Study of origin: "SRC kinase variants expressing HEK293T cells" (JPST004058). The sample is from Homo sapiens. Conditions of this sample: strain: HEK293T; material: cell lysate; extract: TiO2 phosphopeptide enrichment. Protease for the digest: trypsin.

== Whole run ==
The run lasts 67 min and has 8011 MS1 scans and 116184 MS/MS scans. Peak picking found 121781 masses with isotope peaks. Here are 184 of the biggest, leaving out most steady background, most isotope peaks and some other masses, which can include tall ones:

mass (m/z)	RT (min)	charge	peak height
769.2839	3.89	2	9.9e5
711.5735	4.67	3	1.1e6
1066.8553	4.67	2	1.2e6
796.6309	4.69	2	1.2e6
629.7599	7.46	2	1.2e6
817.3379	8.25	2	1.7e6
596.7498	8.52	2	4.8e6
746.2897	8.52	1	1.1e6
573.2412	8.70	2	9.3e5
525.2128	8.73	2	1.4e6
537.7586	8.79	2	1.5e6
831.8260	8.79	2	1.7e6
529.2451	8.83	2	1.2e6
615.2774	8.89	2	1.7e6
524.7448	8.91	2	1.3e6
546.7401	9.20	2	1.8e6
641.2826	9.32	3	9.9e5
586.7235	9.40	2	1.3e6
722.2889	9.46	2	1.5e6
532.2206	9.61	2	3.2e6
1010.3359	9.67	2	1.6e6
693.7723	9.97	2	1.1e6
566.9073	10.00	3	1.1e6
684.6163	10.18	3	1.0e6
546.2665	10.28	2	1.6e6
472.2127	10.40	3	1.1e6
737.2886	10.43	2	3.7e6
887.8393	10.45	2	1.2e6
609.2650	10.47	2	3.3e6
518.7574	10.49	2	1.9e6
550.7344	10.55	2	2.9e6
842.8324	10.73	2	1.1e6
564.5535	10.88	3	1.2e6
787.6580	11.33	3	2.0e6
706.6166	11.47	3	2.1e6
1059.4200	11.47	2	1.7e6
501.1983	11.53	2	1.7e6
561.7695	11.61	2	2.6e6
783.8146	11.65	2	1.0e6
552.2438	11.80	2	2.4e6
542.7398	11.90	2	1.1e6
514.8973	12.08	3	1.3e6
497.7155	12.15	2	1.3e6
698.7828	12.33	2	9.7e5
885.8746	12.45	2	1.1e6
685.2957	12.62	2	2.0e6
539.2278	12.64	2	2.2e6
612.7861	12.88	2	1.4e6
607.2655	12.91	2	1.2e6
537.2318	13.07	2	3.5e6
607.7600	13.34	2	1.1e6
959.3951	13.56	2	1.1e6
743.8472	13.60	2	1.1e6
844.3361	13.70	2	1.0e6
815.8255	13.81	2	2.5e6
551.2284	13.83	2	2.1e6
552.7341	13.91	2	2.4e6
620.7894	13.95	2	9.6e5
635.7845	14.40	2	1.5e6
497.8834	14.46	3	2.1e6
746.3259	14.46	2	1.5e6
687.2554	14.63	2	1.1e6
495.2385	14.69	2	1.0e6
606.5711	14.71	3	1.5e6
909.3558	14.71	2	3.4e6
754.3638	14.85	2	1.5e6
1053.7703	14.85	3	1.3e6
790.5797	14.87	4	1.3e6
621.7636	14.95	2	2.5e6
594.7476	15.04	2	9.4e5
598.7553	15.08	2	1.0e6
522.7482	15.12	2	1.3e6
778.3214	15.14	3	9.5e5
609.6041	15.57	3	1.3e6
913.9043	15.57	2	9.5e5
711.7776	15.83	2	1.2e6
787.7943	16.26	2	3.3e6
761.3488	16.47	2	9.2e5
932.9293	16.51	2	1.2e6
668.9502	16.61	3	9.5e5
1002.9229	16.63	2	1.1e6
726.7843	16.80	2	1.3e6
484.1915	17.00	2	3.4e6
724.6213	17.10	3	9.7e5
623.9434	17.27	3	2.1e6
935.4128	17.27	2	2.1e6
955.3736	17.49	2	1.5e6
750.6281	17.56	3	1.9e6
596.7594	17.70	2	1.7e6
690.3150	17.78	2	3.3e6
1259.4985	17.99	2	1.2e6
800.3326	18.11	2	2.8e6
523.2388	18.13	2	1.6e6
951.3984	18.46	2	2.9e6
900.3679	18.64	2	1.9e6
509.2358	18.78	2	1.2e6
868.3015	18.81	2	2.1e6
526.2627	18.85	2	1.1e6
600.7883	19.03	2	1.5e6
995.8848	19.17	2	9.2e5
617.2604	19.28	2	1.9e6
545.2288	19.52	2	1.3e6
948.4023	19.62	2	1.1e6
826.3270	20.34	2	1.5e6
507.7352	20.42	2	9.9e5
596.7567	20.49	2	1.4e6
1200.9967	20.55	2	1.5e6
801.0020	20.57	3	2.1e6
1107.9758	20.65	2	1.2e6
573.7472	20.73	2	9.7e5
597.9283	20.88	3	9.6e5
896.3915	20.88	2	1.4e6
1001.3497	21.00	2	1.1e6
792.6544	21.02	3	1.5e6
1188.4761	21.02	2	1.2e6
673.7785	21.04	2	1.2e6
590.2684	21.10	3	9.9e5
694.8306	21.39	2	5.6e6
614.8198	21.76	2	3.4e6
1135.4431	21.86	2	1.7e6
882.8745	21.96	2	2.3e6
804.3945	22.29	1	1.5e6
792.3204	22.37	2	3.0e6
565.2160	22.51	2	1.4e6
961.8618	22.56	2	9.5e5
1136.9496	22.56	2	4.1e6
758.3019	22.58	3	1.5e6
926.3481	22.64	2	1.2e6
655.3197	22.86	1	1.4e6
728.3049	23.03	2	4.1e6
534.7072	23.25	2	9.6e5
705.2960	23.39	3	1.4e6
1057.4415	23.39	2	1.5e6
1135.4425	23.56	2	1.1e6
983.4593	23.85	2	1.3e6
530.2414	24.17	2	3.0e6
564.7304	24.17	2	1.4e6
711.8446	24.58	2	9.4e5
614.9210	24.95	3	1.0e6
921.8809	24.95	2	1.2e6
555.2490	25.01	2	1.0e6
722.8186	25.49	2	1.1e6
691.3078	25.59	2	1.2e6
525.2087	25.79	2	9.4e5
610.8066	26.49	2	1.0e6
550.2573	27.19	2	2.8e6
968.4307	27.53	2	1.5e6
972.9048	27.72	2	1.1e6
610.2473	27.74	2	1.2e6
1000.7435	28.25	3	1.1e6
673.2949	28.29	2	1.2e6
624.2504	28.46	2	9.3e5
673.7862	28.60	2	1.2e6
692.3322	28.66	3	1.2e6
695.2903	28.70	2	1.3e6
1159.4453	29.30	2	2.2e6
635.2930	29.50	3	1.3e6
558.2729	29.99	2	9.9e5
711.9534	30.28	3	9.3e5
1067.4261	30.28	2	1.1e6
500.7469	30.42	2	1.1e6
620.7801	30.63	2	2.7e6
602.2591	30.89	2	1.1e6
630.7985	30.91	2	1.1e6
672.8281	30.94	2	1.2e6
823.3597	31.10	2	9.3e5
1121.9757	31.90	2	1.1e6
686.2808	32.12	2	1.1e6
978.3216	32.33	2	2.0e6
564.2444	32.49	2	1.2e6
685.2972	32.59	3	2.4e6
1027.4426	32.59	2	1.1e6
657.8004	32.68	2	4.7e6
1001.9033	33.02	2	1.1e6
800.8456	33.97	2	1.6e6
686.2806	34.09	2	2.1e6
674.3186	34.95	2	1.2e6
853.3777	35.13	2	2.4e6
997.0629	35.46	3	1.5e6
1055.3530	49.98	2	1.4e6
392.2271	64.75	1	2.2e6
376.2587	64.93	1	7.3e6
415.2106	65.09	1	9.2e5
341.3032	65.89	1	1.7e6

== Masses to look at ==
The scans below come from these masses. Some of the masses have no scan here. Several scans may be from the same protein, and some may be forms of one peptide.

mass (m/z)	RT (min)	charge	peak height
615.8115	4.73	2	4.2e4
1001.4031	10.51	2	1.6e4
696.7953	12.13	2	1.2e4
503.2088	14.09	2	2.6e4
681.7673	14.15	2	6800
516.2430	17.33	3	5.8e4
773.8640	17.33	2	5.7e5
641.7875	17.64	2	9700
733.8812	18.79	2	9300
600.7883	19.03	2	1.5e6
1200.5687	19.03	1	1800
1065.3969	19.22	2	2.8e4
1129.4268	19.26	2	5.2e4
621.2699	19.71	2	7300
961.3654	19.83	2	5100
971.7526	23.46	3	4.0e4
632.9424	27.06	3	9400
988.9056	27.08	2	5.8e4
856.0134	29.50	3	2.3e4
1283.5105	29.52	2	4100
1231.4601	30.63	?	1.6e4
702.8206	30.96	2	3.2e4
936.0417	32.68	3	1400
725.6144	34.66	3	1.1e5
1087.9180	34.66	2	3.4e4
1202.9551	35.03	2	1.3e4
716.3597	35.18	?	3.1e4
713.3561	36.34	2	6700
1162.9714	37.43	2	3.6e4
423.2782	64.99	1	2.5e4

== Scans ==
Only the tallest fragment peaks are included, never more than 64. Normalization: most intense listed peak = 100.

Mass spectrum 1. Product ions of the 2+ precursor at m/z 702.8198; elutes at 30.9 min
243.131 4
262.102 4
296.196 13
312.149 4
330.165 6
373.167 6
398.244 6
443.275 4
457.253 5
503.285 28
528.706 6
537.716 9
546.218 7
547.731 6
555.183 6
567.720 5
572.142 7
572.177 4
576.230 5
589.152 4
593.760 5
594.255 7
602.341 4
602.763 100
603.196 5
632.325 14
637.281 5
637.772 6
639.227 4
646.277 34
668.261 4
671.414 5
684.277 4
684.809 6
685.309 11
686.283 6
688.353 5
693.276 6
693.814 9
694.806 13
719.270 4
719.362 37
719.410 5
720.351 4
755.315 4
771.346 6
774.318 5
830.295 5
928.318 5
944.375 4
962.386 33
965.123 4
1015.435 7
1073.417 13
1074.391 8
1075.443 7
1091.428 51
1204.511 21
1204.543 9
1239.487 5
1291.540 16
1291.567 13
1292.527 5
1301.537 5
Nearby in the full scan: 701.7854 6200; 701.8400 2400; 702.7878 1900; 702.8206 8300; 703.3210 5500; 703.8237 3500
Ions assigned:
503.285 → y4
632.325 → y5
719.362 → y6
962.386 → y7
1091.428 → y8
546.218 → y8^2
1204.511 → y9
602.763 → y9^2
1291.540 → y10
646.277 → y10^2
686.283 → b5
1015.435 → b8
373.167 → y3-17
944.375 → y7-18
1073.417 → y8-18
1074.391 → y8-17
593.760 → y9-18^2
594.255 → y9-17^2
637.281 → y10-18^2
637.772 → y10-17^2
296.196 → b3-18
668.261 → b5-18
693.814 → precursor-18^2
330.165 → int SLE
589.152 → int EY(ph)SE
Best hit: ISLEY(ph)SELQDK, almost certain, 99%

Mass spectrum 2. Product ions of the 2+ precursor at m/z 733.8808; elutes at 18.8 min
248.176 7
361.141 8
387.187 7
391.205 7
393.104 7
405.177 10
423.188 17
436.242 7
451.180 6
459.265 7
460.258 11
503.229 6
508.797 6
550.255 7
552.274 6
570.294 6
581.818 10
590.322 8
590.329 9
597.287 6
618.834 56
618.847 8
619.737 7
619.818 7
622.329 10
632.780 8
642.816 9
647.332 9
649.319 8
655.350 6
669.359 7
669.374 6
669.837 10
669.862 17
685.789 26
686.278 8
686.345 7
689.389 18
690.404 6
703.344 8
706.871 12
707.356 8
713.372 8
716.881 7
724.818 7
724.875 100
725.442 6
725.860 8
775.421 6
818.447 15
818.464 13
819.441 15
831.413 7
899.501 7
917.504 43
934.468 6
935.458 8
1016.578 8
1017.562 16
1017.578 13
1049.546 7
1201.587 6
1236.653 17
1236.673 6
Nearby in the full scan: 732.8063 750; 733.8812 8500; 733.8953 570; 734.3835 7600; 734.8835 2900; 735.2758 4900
Ions assigned:
436.242 → y4
689.389 → y6
818.447 → y7
917.504 → y8
459.265 → y8^2
1016.578 → y9
508.797 → y9^2
590.322 → y10^2
1236.653 → y11
618.834 → y11^2
669.359 → y12^2
451.180 → b4
550.255 → b5
649.319 → b6
934.468 → b8
899.501 → y8-18
581.818 → y10-17^2
1201.587 → b11-18
423.188 → a4
724.875 → precursor-18^2
387.187 → int PSTT
Best hit: ETGYVVERPSTTK, almost certain, 99%

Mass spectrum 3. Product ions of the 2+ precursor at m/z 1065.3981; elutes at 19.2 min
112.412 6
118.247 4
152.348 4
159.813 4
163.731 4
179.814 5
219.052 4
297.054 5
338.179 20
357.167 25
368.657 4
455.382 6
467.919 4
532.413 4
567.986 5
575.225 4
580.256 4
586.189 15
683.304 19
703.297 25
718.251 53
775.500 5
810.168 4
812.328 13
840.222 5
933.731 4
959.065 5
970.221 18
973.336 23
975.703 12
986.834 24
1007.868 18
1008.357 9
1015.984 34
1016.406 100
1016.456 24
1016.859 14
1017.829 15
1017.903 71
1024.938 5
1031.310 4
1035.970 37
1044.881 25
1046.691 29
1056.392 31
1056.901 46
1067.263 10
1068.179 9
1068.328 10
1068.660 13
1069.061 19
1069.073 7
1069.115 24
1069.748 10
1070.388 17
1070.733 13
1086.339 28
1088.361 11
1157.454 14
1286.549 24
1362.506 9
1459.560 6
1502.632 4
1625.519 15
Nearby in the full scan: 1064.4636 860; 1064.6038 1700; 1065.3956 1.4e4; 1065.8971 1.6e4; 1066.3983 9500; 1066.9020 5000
Ions assigned:
338.179 → y2
683.304 → y5
812.328 → y6
1157.454 → y9
1625.519 → y13
973.336 → b8
1088.361 → b9
703.297 → b6-98
1016.406 → precursor-98^2
1056.392 → precursor-18^2
1056.901 → precursor-17^2
Best hit: KFNDS(ph)EGDDTEETEDYR, more likely than not, 65%

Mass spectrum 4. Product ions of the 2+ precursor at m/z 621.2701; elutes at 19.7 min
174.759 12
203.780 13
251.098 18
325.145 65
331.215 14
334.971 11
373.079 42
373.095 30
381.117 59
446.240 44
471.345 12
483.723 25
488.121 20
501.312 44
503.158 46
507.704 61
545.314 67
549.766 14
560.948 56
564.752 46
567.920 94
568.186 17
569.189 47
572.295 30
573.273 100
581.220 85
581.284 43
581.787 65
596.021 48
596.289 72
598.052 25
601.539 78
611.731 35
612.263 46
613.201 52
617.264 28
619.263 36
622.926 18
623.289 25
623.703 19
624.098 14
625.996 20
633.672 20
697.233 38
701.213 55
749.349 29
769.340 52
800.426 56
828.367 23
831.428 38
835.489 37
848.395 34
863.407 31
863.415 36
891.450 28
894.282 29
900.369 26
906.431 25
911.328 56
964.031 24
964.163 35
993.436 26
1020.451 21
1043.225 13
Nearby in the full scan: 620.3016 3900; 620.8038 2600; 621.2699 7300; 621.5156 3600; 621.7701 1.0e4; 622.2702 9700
Ions assigned:
331.215 → y2
446.240 → y3
545.314 → y4
325.145 → b3
568.186 → b4
697.233 → b5
911.328 → b7
900.369 → y6-17
507.704 → y7-17^2
894.282 → b7-17
612.263 → precursor-18^2
Best hit: (pyro)-QVNY(ph)EVDRR, almost certain, 99%

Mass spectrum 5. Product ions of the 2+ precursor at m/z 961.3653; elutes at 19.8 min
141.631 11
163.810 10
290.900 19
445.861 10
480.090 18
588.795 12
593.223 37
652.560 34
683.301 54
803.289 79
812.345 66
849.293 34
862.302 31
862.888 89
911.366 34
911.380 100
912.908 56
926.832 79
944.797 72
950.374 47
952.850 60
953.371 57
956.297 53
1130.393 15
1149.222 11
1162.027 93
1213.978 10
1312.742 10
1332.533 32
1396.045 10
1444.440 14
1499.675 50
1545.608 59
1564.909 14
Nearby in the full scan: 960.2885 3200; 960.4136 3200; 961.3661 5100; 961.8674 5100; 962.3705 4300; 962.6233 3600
Ions assigned:
683.301 → y5
812.345 → y6
1545.608 → y13
593.223 → b5
862.302 → b8-18
952.850 → precursor-17^2
Best hit: FNDSEGDDTEETEDYR, highly likely, 90%

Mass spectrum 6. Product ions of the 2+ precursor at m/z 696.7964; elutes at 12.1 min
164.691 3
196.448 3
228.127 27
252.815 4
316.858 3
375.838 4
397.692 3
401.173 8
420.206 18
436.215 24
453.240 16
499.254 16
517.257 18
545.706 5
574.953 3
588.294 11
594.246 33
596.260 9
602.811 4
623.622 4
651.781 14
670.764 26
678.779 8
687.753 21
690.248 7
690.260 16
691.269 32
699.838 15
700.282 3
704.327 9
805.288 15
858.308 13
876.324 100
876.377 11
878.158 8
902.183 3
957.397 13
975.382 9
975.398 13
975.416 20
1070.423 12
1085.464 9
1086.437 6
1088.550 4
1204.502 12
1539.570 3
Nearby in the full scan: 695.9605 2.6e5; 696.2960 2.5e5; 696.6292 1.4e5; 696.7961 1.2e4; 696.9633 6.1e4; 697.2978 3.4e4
Ions assigned:
690.260 → y5
805.288 → y6
876.324 → y7
975.398 → y8
1204.502 → y10
517.257 → b5
588.294 → b6
858.308 → y7-18
957.397 → y8-18
1086.437 → y9-17
594.246 → y10-17^2
401.173 → b4-17
499.254 → b5-18
Best hit: STTQVADSGY(ph)QR, highly likely, 90%

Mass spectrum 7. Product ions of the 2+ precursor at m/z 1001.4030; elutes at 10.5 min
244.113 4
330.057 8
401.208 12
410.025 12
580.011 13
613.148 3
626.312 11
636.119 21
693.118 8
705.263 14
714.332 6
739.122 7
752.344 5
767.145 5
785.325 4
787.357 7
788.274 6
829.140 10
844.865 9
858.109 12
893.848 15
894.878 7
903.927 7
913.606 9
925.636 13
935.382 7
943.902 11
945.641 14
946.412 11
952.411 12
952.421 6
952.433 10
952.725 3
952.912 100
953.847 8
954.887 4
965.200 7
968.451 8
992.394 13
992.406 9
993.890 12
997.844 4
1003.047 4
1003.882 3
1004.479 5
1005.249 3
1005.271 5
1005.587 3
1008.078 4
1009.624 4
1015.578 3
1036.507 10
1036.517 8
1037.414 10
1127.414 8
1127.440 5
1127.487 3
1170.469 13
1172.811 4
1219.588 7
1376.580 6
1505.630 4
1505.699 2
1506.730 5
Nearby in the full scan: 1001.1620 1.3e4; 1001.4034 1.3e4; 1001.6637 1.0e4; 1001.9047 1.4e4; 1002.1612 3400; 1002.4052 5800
Ions assigned:
401.208 → y3
705.263 → y5
946.412 → y7
893.848 → y14^2
752.344 → b7
1376.580 → y11-98
844.865 → y14-98^2
935.382 → y15-18^2
952.411 → precursor-98^2
992.394 → precursor-18^2
Best hit: NTPSQHSHS(ph)IQHS(ph)PER, about even, 40%; else NTPSQHS(ph)HSIQHS(ph)PER, less likely, 35%; else NTPS(ph)QHSHSIQHS(ph)PER, less likely, 10%
Localization is not certain.

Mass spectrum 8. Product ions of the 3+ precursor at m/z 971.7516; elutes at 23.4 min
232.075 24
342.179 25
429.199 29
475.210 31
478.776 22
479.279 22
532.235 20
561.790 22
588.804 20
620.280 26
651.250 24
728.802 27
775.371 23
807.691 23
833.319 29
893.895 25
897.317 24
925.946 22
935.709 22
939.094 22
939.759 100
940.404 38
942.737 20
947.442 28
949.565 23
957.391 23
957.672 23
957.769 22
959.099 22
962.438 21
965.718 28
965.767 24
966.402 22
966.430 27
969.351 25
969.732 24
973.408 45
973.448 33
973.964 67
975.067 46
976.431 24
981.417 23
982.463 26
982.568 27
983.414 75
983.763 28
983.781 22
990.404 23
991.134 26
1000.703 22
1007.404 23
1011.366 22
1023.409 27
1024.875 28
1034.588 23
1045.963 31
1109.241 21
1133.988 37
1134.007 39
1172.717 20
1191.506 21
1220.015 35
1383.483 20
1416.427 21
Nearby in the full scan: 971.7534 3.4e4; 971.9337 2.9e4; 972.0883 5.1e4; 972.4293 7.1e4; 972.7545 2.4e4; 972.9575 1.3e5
Ions assigned:
478.776 → y8^2
775.371 → y13^2
940.404 → y15^2
1133.988 → y19^2
1191.506 → y20^2
1220.015 → y21^2
942.737 → y26^3
475.210 → b6
532.235 → b7
342.179 → y3-17
939.094 → precursor-98^3
479.279 → y8^2 isotope
Best hit: SGSGSVGN(deam)GSSRY(ph)SPSQNS(ph)PIHHIPSR, less likely, 30%

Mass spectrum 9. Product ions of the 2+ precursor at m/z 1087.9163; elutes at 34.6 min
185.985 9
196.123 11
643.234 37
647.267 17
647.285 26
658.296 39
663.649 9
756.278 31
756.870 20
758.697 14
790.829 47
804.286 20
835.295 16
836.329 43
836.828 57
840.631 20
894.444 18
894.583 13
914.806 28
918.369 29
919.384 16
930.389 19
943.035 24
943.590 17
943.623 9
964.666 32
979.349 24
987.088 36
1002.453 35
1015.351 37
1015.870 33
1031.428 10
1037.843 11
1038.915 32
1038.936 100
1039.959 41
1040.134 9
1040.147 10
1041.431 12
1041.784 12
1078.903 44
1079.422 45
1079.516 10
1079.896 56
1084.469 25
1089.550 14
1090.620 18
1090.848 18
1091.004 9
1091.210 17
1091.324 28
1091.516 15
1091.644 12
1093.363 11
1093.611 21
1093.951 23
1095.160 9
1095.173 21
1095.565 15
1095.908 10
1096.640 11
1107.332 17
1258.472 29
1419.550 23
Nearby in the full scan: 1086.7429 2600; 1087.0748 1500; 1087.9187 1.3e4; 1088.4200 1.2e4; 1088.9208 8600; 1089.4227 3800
Ions assigned:
647.267 → y4
918.369 → y7
1419.550 → y11
836.329 → y13^2
756.278 → b5
979.349 → b14^2
1038.936 → precursor-98^2
1078.903 → precursor-18^2
1079.422 → precursor-17^2
836.828 → y13^2 isotope
Best hit: Y(ph)FLHDDRDDGVDY(ph)WAK, highly likely, 90%

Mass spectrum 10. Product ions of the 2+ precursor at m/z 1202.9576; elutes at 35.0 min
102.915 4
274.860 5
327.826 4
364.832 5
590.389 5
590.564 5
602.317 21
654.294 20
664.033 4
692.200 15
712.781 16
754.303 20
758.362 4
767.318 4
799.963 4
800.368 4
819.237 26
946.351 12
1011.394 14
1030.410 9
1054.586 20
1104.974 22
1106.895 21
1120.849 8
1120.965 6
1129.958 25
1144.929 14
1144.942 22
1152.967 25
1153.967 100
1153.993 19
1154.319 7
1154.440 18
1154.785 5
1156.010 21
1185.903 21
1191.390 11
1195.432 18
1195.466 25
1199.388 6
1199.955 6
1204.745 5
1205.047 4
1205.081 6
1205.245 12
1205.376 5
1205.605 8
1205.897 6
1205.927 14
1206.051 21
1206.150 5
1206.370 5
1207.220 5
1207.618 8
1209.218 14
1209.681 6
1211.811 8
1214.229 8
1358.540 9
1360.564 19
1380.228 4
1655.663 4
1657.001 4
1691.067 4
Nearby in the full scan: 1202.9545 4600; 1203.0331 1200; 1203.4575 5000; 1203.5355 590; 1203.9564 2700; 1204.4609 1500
Ions assigned:
819.237 → y5
1030.410 → b9
1358.540 → b12
1153.967 → precursor-98^2
Best hit: GRAEGEWEDQEALDY(ph)FS(ph)DK, about even, 60%

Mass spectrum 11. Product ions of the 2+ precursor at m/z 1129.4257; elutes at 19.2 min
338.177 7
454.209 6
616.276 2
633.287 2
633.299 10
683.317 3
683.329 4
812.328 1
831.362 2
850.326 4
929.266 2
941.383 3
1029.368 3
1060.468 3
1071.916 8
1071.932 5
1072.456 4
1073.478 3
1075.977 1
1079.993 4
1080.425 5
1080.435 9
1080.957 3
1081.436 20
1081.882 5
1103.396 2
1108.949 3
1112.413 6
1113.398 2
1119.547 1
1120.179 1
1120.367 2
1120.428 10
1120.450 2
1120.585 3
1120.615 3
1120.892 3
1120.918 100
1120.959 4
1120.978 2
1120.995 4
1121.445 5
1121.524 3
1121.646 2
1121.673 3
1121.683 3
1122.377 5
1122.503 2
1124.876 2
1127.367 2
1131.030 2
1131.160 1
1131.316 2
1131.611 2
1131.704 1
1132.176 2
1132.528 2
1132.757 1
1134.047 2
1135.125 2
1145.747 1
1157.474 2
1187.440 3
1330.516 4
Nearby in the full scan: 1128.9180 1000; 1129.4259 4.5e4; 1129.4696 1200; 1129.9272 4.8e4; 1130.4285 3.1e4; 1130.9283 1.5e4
Ions assigned:
338.177 → y2
812.328 → y6
941.383 → y7
1122.377 → y8
633.299 → b5
616.276 → b5-17
831.362 → b7-18
1080.435 → precursor-98^2
1120.892 → precursor-17^2
Best hit: QKFNDSEGDDT(ph)EETEDYR, more likely than not, 80%; else QKFNDS(ph)EGDDTEETEDYR, less likely, 5%
Localization is not certain.

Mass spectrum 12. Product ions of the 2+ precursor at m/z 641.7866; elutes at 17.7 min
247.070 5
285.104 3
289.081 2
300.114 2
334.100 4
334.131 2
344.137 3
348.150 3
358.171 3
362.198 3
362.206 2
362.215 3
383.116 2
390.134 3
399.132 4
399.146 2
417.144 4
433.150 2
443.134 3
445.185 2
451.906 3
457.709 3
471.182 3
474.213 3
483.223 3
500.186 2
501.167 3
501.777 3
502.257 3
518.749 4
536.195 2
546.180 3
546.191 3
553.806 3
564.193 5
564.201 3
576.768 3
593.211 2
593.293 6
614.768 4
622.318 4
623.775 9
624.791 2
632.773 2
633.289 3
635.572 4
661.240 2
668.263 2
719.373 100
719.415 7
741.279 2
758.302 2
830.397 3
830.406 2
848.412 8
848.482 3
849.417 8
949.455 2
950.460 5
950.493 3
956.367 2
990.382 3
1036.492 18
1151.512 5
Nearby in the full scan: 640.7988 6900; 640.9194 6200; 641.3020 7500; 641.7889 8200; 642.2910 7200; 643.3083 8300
Ions assigned:
362.206 → y3
622.318 → y5
719.373 → y6
848.412 → y7
949.455 → y8
1036.492 → y9
518.749 → y9^2
1151.512 → y10
247.070 → b2
334.100 → b3
564.193 → b5
661.240 → b6
758.302 → b7
830.406 → y7-18
417.144 → b4-18
546.191 → b5-18
990.382 → b9-18
632.773 → precursor-18^2
849.417 → y7 isotope
Best hit: MDSTEPPYSQK, almost certain, 99%

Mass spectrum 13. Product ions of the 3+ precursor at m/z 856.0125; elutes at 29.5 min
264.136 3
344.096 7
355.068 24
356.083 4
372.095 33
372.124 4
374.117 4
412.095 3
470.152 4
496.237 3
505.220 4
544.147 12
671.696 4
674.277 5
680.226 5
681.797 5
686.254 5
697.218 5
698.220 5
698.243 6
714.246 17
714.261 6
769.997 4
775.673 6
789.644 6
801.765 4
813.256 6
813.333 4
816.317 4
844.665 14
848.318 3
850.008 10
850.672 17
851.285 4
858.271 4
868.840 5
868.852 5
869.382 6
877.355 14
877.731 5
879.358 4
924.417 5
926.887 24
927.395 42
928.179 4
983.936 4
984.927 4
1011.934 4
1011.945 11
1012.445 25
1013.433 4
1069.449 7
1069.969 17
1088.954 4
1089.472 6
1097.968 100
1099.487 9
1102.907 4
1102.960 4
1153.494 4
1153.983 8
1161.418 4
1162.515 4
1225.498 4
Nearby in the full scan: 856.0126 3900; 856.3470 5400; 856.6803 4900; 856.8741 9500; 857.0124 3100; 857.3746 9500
Ions assigned:
877.355 → y14^2
926.887 → y15^2
1011.945 → y17^2
1069.449 → y18^2
1097.968 → y19^2
372.095 → b2
544.147 → b4
714.246 → b6
681.797 → y11-18^2
868.840 → y14-17^2
1088.954 → y19-18^2
1153.494 → y20-17^2
355.068 → b2-17
412.095 → b3-17
697.218 → b6-17
344.096 → a2
686.254 → a6
850.008 → precursor-18^3
374.117 → int EDE
927.395 → y15^2 isotope
1012.445 → y17^2 isotope
Best hit: Y(ph)QGDGIVEDEEETMENNEEKK, highly likely, 90%

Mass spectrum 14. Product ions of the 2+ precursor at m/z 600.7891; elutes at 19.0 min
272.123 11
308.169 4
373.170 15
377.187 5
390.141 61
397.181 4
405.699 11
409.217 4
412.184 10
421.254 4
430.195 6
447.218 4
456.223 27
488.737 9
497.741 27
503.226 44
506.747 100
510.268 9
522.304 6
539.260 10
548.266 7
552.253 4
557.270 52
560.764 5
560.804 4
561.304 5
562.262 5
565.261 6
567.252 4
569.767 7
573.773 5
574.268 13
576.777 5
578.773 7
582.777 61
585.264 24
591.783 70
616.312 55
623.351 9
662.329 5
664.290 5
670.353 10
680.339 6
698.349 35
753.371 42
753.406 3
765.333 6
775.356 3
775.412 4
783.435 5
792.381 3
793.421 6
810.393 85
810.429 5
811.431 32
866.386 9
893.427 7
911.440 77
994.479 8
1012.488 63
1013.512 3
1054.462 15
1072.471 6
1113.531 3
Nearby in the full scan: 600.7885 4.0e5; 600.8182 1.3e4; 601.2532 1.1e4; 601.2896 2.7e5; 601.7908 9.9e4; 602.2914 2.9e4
Ions assigned:
390.141 → y2
503.226 → y3
616.312 → y4
753.371 → y5
377.187 → y5^2
810.393 → y6
405.699 → y6^2
911.440 → y7
456.223 → y7^2
1012.488 → y8
506.747 → y8^2
1113.531 → y9
557.270 → y9^2
585.264 → b6
698.349 → b7
811.431 → b8
1054.462 → b9
397.181 → y6-17^2
893.427 → y7-18
447.218 → y7-18^2
994.479 → y8-18
497.741 → y8-18^2
548.266 → y9-18^2
272.123 → b3-18
373.170 → b4-18
430.195 → b5-18
567.252 → b6-18
680.339 → b7-18
793.421 → b8-18
670.353 → a7
783.435 → a8
591.783 → precursor-18^2
409.217 → int TGHL
421.254 → int GHLI
Best hit: STTTGHLIY(ph)K, almost certain, 99%

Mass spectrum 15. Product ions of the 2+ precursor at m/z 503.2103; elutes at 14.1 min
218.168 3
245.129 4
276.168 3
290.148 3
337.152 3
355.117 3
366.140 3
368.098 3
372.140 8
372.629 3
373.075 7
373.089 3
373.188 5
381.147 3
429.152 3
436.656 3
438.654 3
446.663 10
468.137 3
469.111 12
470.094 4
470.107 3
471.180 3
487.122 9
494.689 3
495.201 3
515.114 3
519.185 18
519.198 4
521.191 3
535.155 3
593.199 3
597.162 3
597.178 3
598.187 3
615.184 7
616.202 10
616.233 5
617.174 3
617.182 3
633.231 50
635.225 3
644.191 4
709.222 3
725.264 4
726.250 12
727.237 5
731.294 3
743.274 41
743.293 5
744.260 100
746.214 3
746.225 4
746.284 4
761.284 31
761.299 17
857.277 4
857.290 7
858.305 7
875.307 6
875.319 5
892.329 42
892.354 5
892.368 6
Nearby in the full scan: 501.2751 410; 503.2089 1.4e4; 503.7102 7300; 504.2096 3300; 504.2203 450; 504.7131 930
Ions assigned:
519.185 → y3
633.231 → y4
761.284 → y5
381.147 → y5^2
892.329 → y6
446.663 → y6^2
245.129 → b2
373.188 → b3
616.202 → y4-17
743.274 → y5-18
744.260 → y5-17
372.140 → y5-18^2
372.629 → y5-17^2
875.307 → y6-17
494.689 → precursor-17^2
469.111 → int NY(ph)E-18
487.122 → int NY(ph)E
615.184 → int QNY(ph)E
617.182 → int MQNY(ph)
Best hit: LMQNY(ph)EK, highly likely, 95%

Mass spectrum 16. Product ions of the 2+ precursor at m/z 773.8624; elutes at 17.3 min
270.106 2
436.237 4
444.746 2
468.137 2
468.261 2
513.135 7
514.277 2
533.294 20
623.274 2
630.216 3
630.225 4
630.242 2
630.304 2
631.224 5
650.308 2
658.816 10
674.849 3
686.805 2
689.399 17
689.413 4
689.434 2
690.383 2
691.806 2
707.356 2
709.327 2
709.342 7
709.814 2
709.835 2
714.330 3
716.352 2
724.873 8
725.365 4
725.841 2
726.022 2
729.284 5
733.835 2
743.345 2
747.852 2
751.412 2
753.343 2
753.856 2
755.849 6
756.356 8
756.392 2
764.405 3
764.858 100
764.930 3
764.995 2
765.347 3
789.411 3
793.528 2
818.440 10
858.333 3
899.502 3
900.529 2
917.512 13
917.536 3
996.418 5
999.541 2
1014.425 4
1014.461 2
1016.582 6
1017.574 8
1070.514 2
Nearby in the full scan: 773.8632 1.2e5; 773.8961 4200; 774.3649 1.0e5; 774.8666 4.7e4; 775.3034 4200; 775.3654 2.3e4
Compared with scan 2, the neutral mass is about 79.96 Da heavier. Shared peaks include scan 2's y4, y6, y7, y8 and y9. Shifted by that mass, divided by the ion's charge: scan 2's b5 to 630.216, b6 to 729.284, b8 to 1014.425, y10^2 to 630.304, y11^2 to 658.816.
Ions assigned:
436.237 → y4
533.294 → y5
689.399 → y6
818.440 → y7
917.512 → y8
1016.582 → y9
630.304 → y10^2
658.816 → y11^2
709.342 → y12^2
630.216 → b5
729.284 → b6
858.333 → b7
1014.425 → b8
899.502 → y8-18
999.541 → y9-17
650.308 → y11-17^2
270.106 → b3-18
513.135 → b4-18
996.418 → b8-18
691.806 → b12-18^2
724.873 → precursor-98^2
764.858 → precursor-18^2
765.347 → precursor-17^2
Best hit: ETGY(ph)VVERPSTTK, almost certain, 99%

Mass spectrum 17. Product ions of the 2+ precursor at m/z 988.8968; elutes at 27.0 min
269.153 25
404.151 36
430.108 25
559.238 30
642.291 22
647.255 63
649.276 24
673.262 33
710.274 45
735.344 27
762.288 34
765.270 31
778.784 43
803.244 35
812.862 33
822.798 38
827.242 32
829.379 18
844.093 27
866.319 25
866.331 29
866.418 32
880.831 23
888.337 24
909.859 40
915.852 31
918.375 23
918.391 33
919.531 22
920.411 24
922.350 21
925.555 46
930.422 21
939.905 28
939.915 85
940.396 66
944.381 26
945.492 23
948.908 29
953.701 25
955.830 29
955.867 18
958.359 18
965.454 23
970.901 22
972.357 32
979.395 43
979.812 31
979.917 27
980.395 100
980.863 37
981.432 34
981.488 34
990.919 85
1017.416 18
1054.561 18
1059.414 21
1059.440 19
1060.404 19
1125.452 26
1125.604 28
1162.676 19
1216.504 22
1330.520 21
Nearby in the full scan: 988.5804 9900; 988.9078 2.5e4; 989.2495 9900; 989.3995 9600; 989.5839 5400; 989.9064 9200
Ions assigned:
647.255 → y4
762.288 → y5
918.375 → y7
710.274 → y11^2
909.859 → y14^2
673.262 → b6
944.381 → b8
1059.414 → b9
1330.520 → b12
915.852 → b15^2
778.784 → b13-17^2
939.905 → precursor-98^2
980.395 → precursor-17^2
Best hit: GTFHDDRDDGVDY(ph)WAK, almost certain, 98%

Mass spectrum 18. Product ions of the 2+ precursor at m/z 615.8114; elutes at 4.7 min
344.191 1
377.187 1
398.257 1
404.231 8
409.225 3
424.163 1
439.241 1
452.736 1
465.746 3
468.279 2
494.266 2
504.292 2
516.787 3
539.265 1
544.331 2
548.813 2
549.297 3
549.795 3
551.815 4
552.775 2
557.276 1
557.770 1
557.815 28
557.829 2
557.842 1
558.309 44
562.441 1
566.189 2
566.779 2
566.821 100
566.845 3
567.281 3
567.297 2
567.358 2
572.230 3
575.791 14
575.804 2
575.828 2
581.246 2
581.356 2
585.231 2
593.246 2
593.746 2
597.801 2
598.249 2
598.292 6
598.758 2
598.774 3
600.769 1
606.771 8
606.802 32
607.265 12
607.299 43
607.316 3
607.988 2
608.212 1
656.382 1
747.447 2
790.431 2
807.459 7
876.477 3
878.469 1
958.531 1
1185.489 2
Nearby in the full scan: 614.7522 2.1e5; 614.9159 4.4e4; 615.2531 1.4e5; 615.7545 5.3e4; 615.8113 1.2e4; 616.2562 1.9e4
Ions assigned:
468.279 → y3
581.356 → y4
807.459 → y6
404.231 → y6^2
424.163 → b3
790.431 → y6-17
876.477 → y7-98
958.531 → b8-98
566.821 → precursor-98^2
606.802 → precursor-18^2
607.299 → precursor-17^2
Best hit: QKS(ph)PEIHRR, almost certain, 99%

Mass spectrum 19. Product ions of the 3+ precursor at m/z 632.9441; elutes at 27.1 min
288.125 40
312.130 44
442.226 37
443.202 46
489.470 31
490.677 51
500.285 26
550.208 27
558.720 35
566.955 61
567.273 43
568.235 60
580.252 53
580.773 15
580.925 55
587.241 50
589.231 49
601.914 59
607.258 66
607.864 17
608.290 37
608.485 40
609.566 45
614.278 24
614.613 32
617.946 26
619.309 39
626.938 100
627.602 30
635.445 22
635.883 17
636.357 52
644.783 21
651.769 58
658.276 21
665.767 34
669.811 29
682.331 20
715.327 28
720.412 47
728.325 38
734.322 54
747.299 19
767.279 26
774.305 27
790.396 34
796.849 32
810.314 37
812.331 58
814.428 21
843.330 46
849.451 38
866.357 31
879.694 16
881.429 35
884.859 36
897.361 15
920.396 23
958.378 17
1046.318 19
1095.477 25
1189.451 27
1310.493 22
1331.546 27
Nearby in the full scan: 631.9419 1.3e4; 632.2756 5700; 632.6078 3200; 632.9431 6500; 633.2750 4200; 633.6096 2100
Ions assigned:
580.252 → y14^3
920.396 → y15^2
443.202 → b4
558.720 → b10^2
665.767 → b12^2
747.299 → b13^2
812.331 → b7-17
550.208 → b10-17^2
626.938 → precursor-18^3
Best hit: GTFHDDRDDGVDYWAK, highly likely, 90%

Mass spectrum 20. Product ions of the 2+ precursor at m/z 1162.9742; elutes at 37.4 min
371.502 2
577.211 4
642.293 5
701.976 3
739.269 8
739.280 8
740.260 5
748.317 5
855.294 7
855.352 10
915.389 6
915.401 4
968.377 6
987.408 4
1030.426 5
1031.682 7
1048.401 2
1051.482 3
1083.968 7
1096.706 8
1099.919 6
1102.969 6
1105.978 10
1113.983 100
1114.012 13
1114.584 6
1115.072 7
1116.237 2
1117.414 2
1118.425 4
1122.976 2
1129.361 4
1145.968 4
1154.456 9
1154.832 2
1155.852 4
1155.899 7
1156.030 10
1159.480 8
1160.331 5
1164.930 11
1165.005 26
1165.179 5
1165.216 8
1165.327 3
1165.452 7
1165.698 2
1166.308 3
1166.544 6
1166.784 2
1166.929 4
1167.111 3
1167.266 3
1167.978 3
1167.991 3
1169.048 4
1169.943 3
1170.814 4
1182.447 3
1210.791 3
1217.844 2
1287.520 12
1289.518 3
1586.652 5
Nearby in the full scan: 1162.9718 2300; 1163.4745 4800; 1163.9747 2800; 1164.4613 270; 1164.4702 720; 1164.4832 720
Ions assigned:
739.269 → y5
915.401 → b8
1030.426 → b9
1287.520 → b11
1586.652 → b14
1113.983 → precursor-98^2
1154.456 → precursor-17^2
Best hit: GRAEGEWEDQEALDYFS(ph)DK, about even, 45%; else GRAEGEWEDQEALDY(ph)FSDK, less likely, 15%
Localization is not certain.

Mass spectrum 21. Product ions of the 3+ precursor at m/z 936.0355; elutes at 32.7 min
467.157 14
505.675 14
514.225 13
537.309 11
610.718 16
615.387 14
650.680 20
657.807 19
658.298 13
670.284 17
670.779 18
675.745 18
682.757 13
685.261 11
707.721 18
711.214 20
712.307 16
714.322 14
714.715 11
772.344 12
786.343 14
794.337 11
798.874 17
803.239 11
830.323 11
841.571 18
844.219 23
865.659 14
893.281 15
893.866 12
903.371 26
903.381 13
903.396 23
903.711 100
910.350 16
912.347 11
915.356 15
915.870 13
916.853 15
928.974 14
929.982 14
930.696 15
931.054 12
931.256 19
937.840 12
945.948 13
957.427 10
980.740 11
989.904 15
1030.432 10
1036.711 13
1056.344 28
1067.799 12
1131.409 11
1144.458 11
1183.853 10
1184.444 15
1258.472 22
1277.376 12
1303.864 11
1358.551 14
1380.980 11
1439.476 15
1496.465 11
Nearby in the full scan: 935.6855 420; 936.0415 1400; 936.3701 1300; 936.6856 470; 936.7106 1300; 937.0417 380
Ions assigned:
830.323 → y7
610.718 → y9^2
786.343 → b7
1030.432 → b9
1358.551 → b12
915.356 → b15^2
1258.472 → b20^2
937.840 → y15-17^2
670.779 → b12-18^2
903.381 → precursor-98^3
Best hit: GRAEGEWEDQEALDY(ph)FS(ph)DKESGK, about even, 55%; else GRAEGEWEDQEALDY(ph)FSDKES(ph)GK, less likely, 35%
Localization is not certain.

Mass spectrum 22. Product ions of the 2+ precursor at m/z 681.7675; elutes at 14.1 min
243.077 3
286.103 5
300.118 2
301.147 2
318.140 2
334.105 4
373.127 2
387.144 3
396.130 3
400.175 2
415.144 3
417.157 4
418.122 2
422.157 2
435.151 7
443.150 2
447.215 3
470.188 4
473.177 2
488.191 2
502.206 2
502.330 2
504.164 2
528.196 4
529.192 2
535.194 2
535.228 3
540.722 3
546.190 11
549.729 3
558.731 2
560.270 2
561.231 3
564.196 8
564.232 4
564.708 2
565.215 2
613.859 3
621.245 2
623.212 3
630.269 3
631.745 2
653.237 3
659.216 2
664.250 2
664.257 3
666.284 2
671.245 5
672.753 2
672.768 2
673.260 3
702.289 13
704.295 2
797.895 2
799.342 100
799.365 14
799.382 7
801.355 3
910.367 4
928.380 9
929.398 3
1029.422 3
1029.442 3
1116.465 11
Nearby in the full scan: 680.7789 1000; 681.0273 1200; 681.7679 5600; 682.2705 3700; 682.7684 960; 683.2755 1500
Against scan 12, this peptide measures about 79.96 Da heavier. Recurring here: scan 12's b3 and b5. Moved by the same mass: that scan's y5 to 702.289, y6 to 799.342, y7 to 928.380, y8 to 1029.422, y9 to 1116.465.
Ions assigned:
702.289 → y5
799.342 → y6
400.175 → y6^2
928.380 → y7
1029.422 → y8
1116.465 → y9
558.731 → y9^2
334.105 → b3
435.151 → b4
564.196 → b5
910.367 → y7-18
549.729 → y9-18^2
546.190 → b5-18
672.768 → precursor-18^2
673.260 → precursor-17^2
653.237 → int PPY(ph)SQ
Best hit: MDSTEPPY(ph)SQK, almost certain, 99%

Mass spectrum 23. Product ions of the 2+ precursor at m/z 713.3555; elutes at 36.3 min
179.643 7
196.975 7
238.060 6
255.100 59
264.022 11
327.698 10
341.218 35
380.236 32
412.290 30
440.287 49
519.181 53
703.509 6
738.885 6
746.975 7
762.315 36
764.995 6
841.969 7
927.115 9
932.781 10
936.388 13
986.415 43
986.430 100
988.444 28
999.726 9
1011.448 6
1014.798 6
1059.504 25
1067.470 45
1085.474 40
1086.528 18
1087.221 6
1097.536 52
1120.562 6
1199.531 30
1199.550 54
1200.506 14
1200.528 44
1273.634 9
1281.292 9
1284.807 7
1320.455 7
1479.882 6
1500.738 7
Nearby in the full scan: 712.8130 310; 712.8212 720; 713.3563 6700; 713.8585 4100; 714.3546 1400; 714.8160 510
Ions assigned:
519.181 → y3
986.430 → y7
1085.474 → y8
1199.531 → y9
341.218 → b3
440.287 → b4
1067.470 → y8-18
412.290 → a4
1200.528 → y9 isotope
Best hit: ILNVPQELY(ph)EK, highly likely, 90%

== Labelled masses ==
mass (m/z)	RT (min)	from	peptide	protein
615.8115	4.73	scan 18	QKS(ph)PEIHRR	BCLAF1
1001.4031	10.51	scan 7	NTPSQHSHS(ph)IQHS(ph)PER (site uncertain)	BCLAF1
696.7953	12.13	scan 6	STTQVADSGY(ph)QR	EXOC4
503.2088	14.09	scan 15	LMQNY(ph)EK	DDX10
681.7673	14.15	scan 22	MDSTEPPY(ph)SQK	EEF1A1 (or a close relative)
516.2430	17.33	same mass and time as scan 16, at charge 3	ETGY(ph)VVERPSTTK	BCLAF1
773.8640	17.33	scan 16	ETGY(ph)VVERPSTTK	BCLAF1
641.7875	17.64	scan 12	MDSTEPPYSQK	EEF1A1 (or a close relative)
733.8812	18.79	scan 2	ETGYVVERPSTTK	BCLAF1
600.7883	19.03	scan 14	STTTGHLIY(ph)K	EEF1A1 (or a close relative)
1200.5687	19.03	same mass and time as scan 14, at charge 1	STTTGHLIY(ph)K	EEF1A1 (or a close relative)
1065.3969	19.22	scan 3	KFNDS(ph)EGDDTEETEDYR (uncertain)	BCLAF1, if the peptide is right
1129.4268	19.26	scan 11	QKFNDSEGDDT(ph)EETEDYR (site uncertain)	BCLAF1
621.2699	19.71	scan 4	(pyro)-QVNY(ph)EVDRR	ACACA
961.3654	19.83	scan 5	FNDSEGDDTEETEDYR	BCLAF1
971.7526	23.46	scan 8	SGSGSVGN(deam)GSSRY(ph)SPSQNS(ph)PIHHIPSR (only a guess)	BCLAF1, if the peptide is right
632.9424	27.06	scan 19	GTFHDDRDDGVDYWAK	a variant or close relative of BCLAF1
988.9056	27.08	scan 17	GTFHDDRDDGVDY(ph)WAK	a variant or close relative of BCLAF1
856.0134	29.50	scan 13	Y(ph)QGDGIVEDEEETMENNEEKK	BCLAF1
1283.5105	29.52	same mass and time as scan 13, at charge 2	Y(ph)QGDGIVEDEEETMENNEEKK	BCLAF1
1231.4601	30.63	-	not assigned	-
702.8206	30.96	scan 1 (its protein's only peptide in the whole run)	ISLEY(ph)SELQDK	RNF40 (rests on one peptide)
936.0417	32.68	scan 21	GRAEGEWEDQEALDY(ph)FS(ph)DKESGK (site uncertain)	BCLAF1
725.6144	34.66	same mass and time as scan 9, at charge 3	Y(ph)FLHDDRDDGVDY(ph)WAK	BCLAF1
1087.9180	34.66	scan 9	Y(ph)FLHDDRDDGVDY(ph)WAK	BCLAF1
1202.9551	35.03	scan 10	GRAEGEWEDQEALDY(ph)FS(ph)DK (uncertain)	BCLAF1, if the peptide is right
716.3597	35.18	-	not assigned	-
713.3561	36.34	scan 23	ILNVPQELY(ph)EK	ACACA
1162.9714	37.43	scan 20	GRAEGEWEDQEALDYFS(ph)DK (only a guess)	BCLAF1, if the peptide is right
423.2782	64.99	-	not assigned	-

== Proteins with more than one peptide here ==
- Scans 2, 5, 7, 9, 11, 13, 16, 17, 18, 19 and 21: 9 peptides of Bcl-2-associated transcription factor 1 (BCLAF1, Q9NYF8) or of its close relatives. Scans 3, 8, 10 and 20 may belong here too.
- Scans 4 and 23: 2 peptides of Acetyl-CoA carboxylase 1 (ACACA, Q13085). These scans cover residues 278-288 and 1339-1347 of its 2346 residues.
- Scans 12, 14 and 22: 2 peptides of Elongation factor 1-alpha 1 (EEF1A1, P68104). These scans cover residues 21-30 and 155-165 of its 462 residues. Each could also come from a close relative.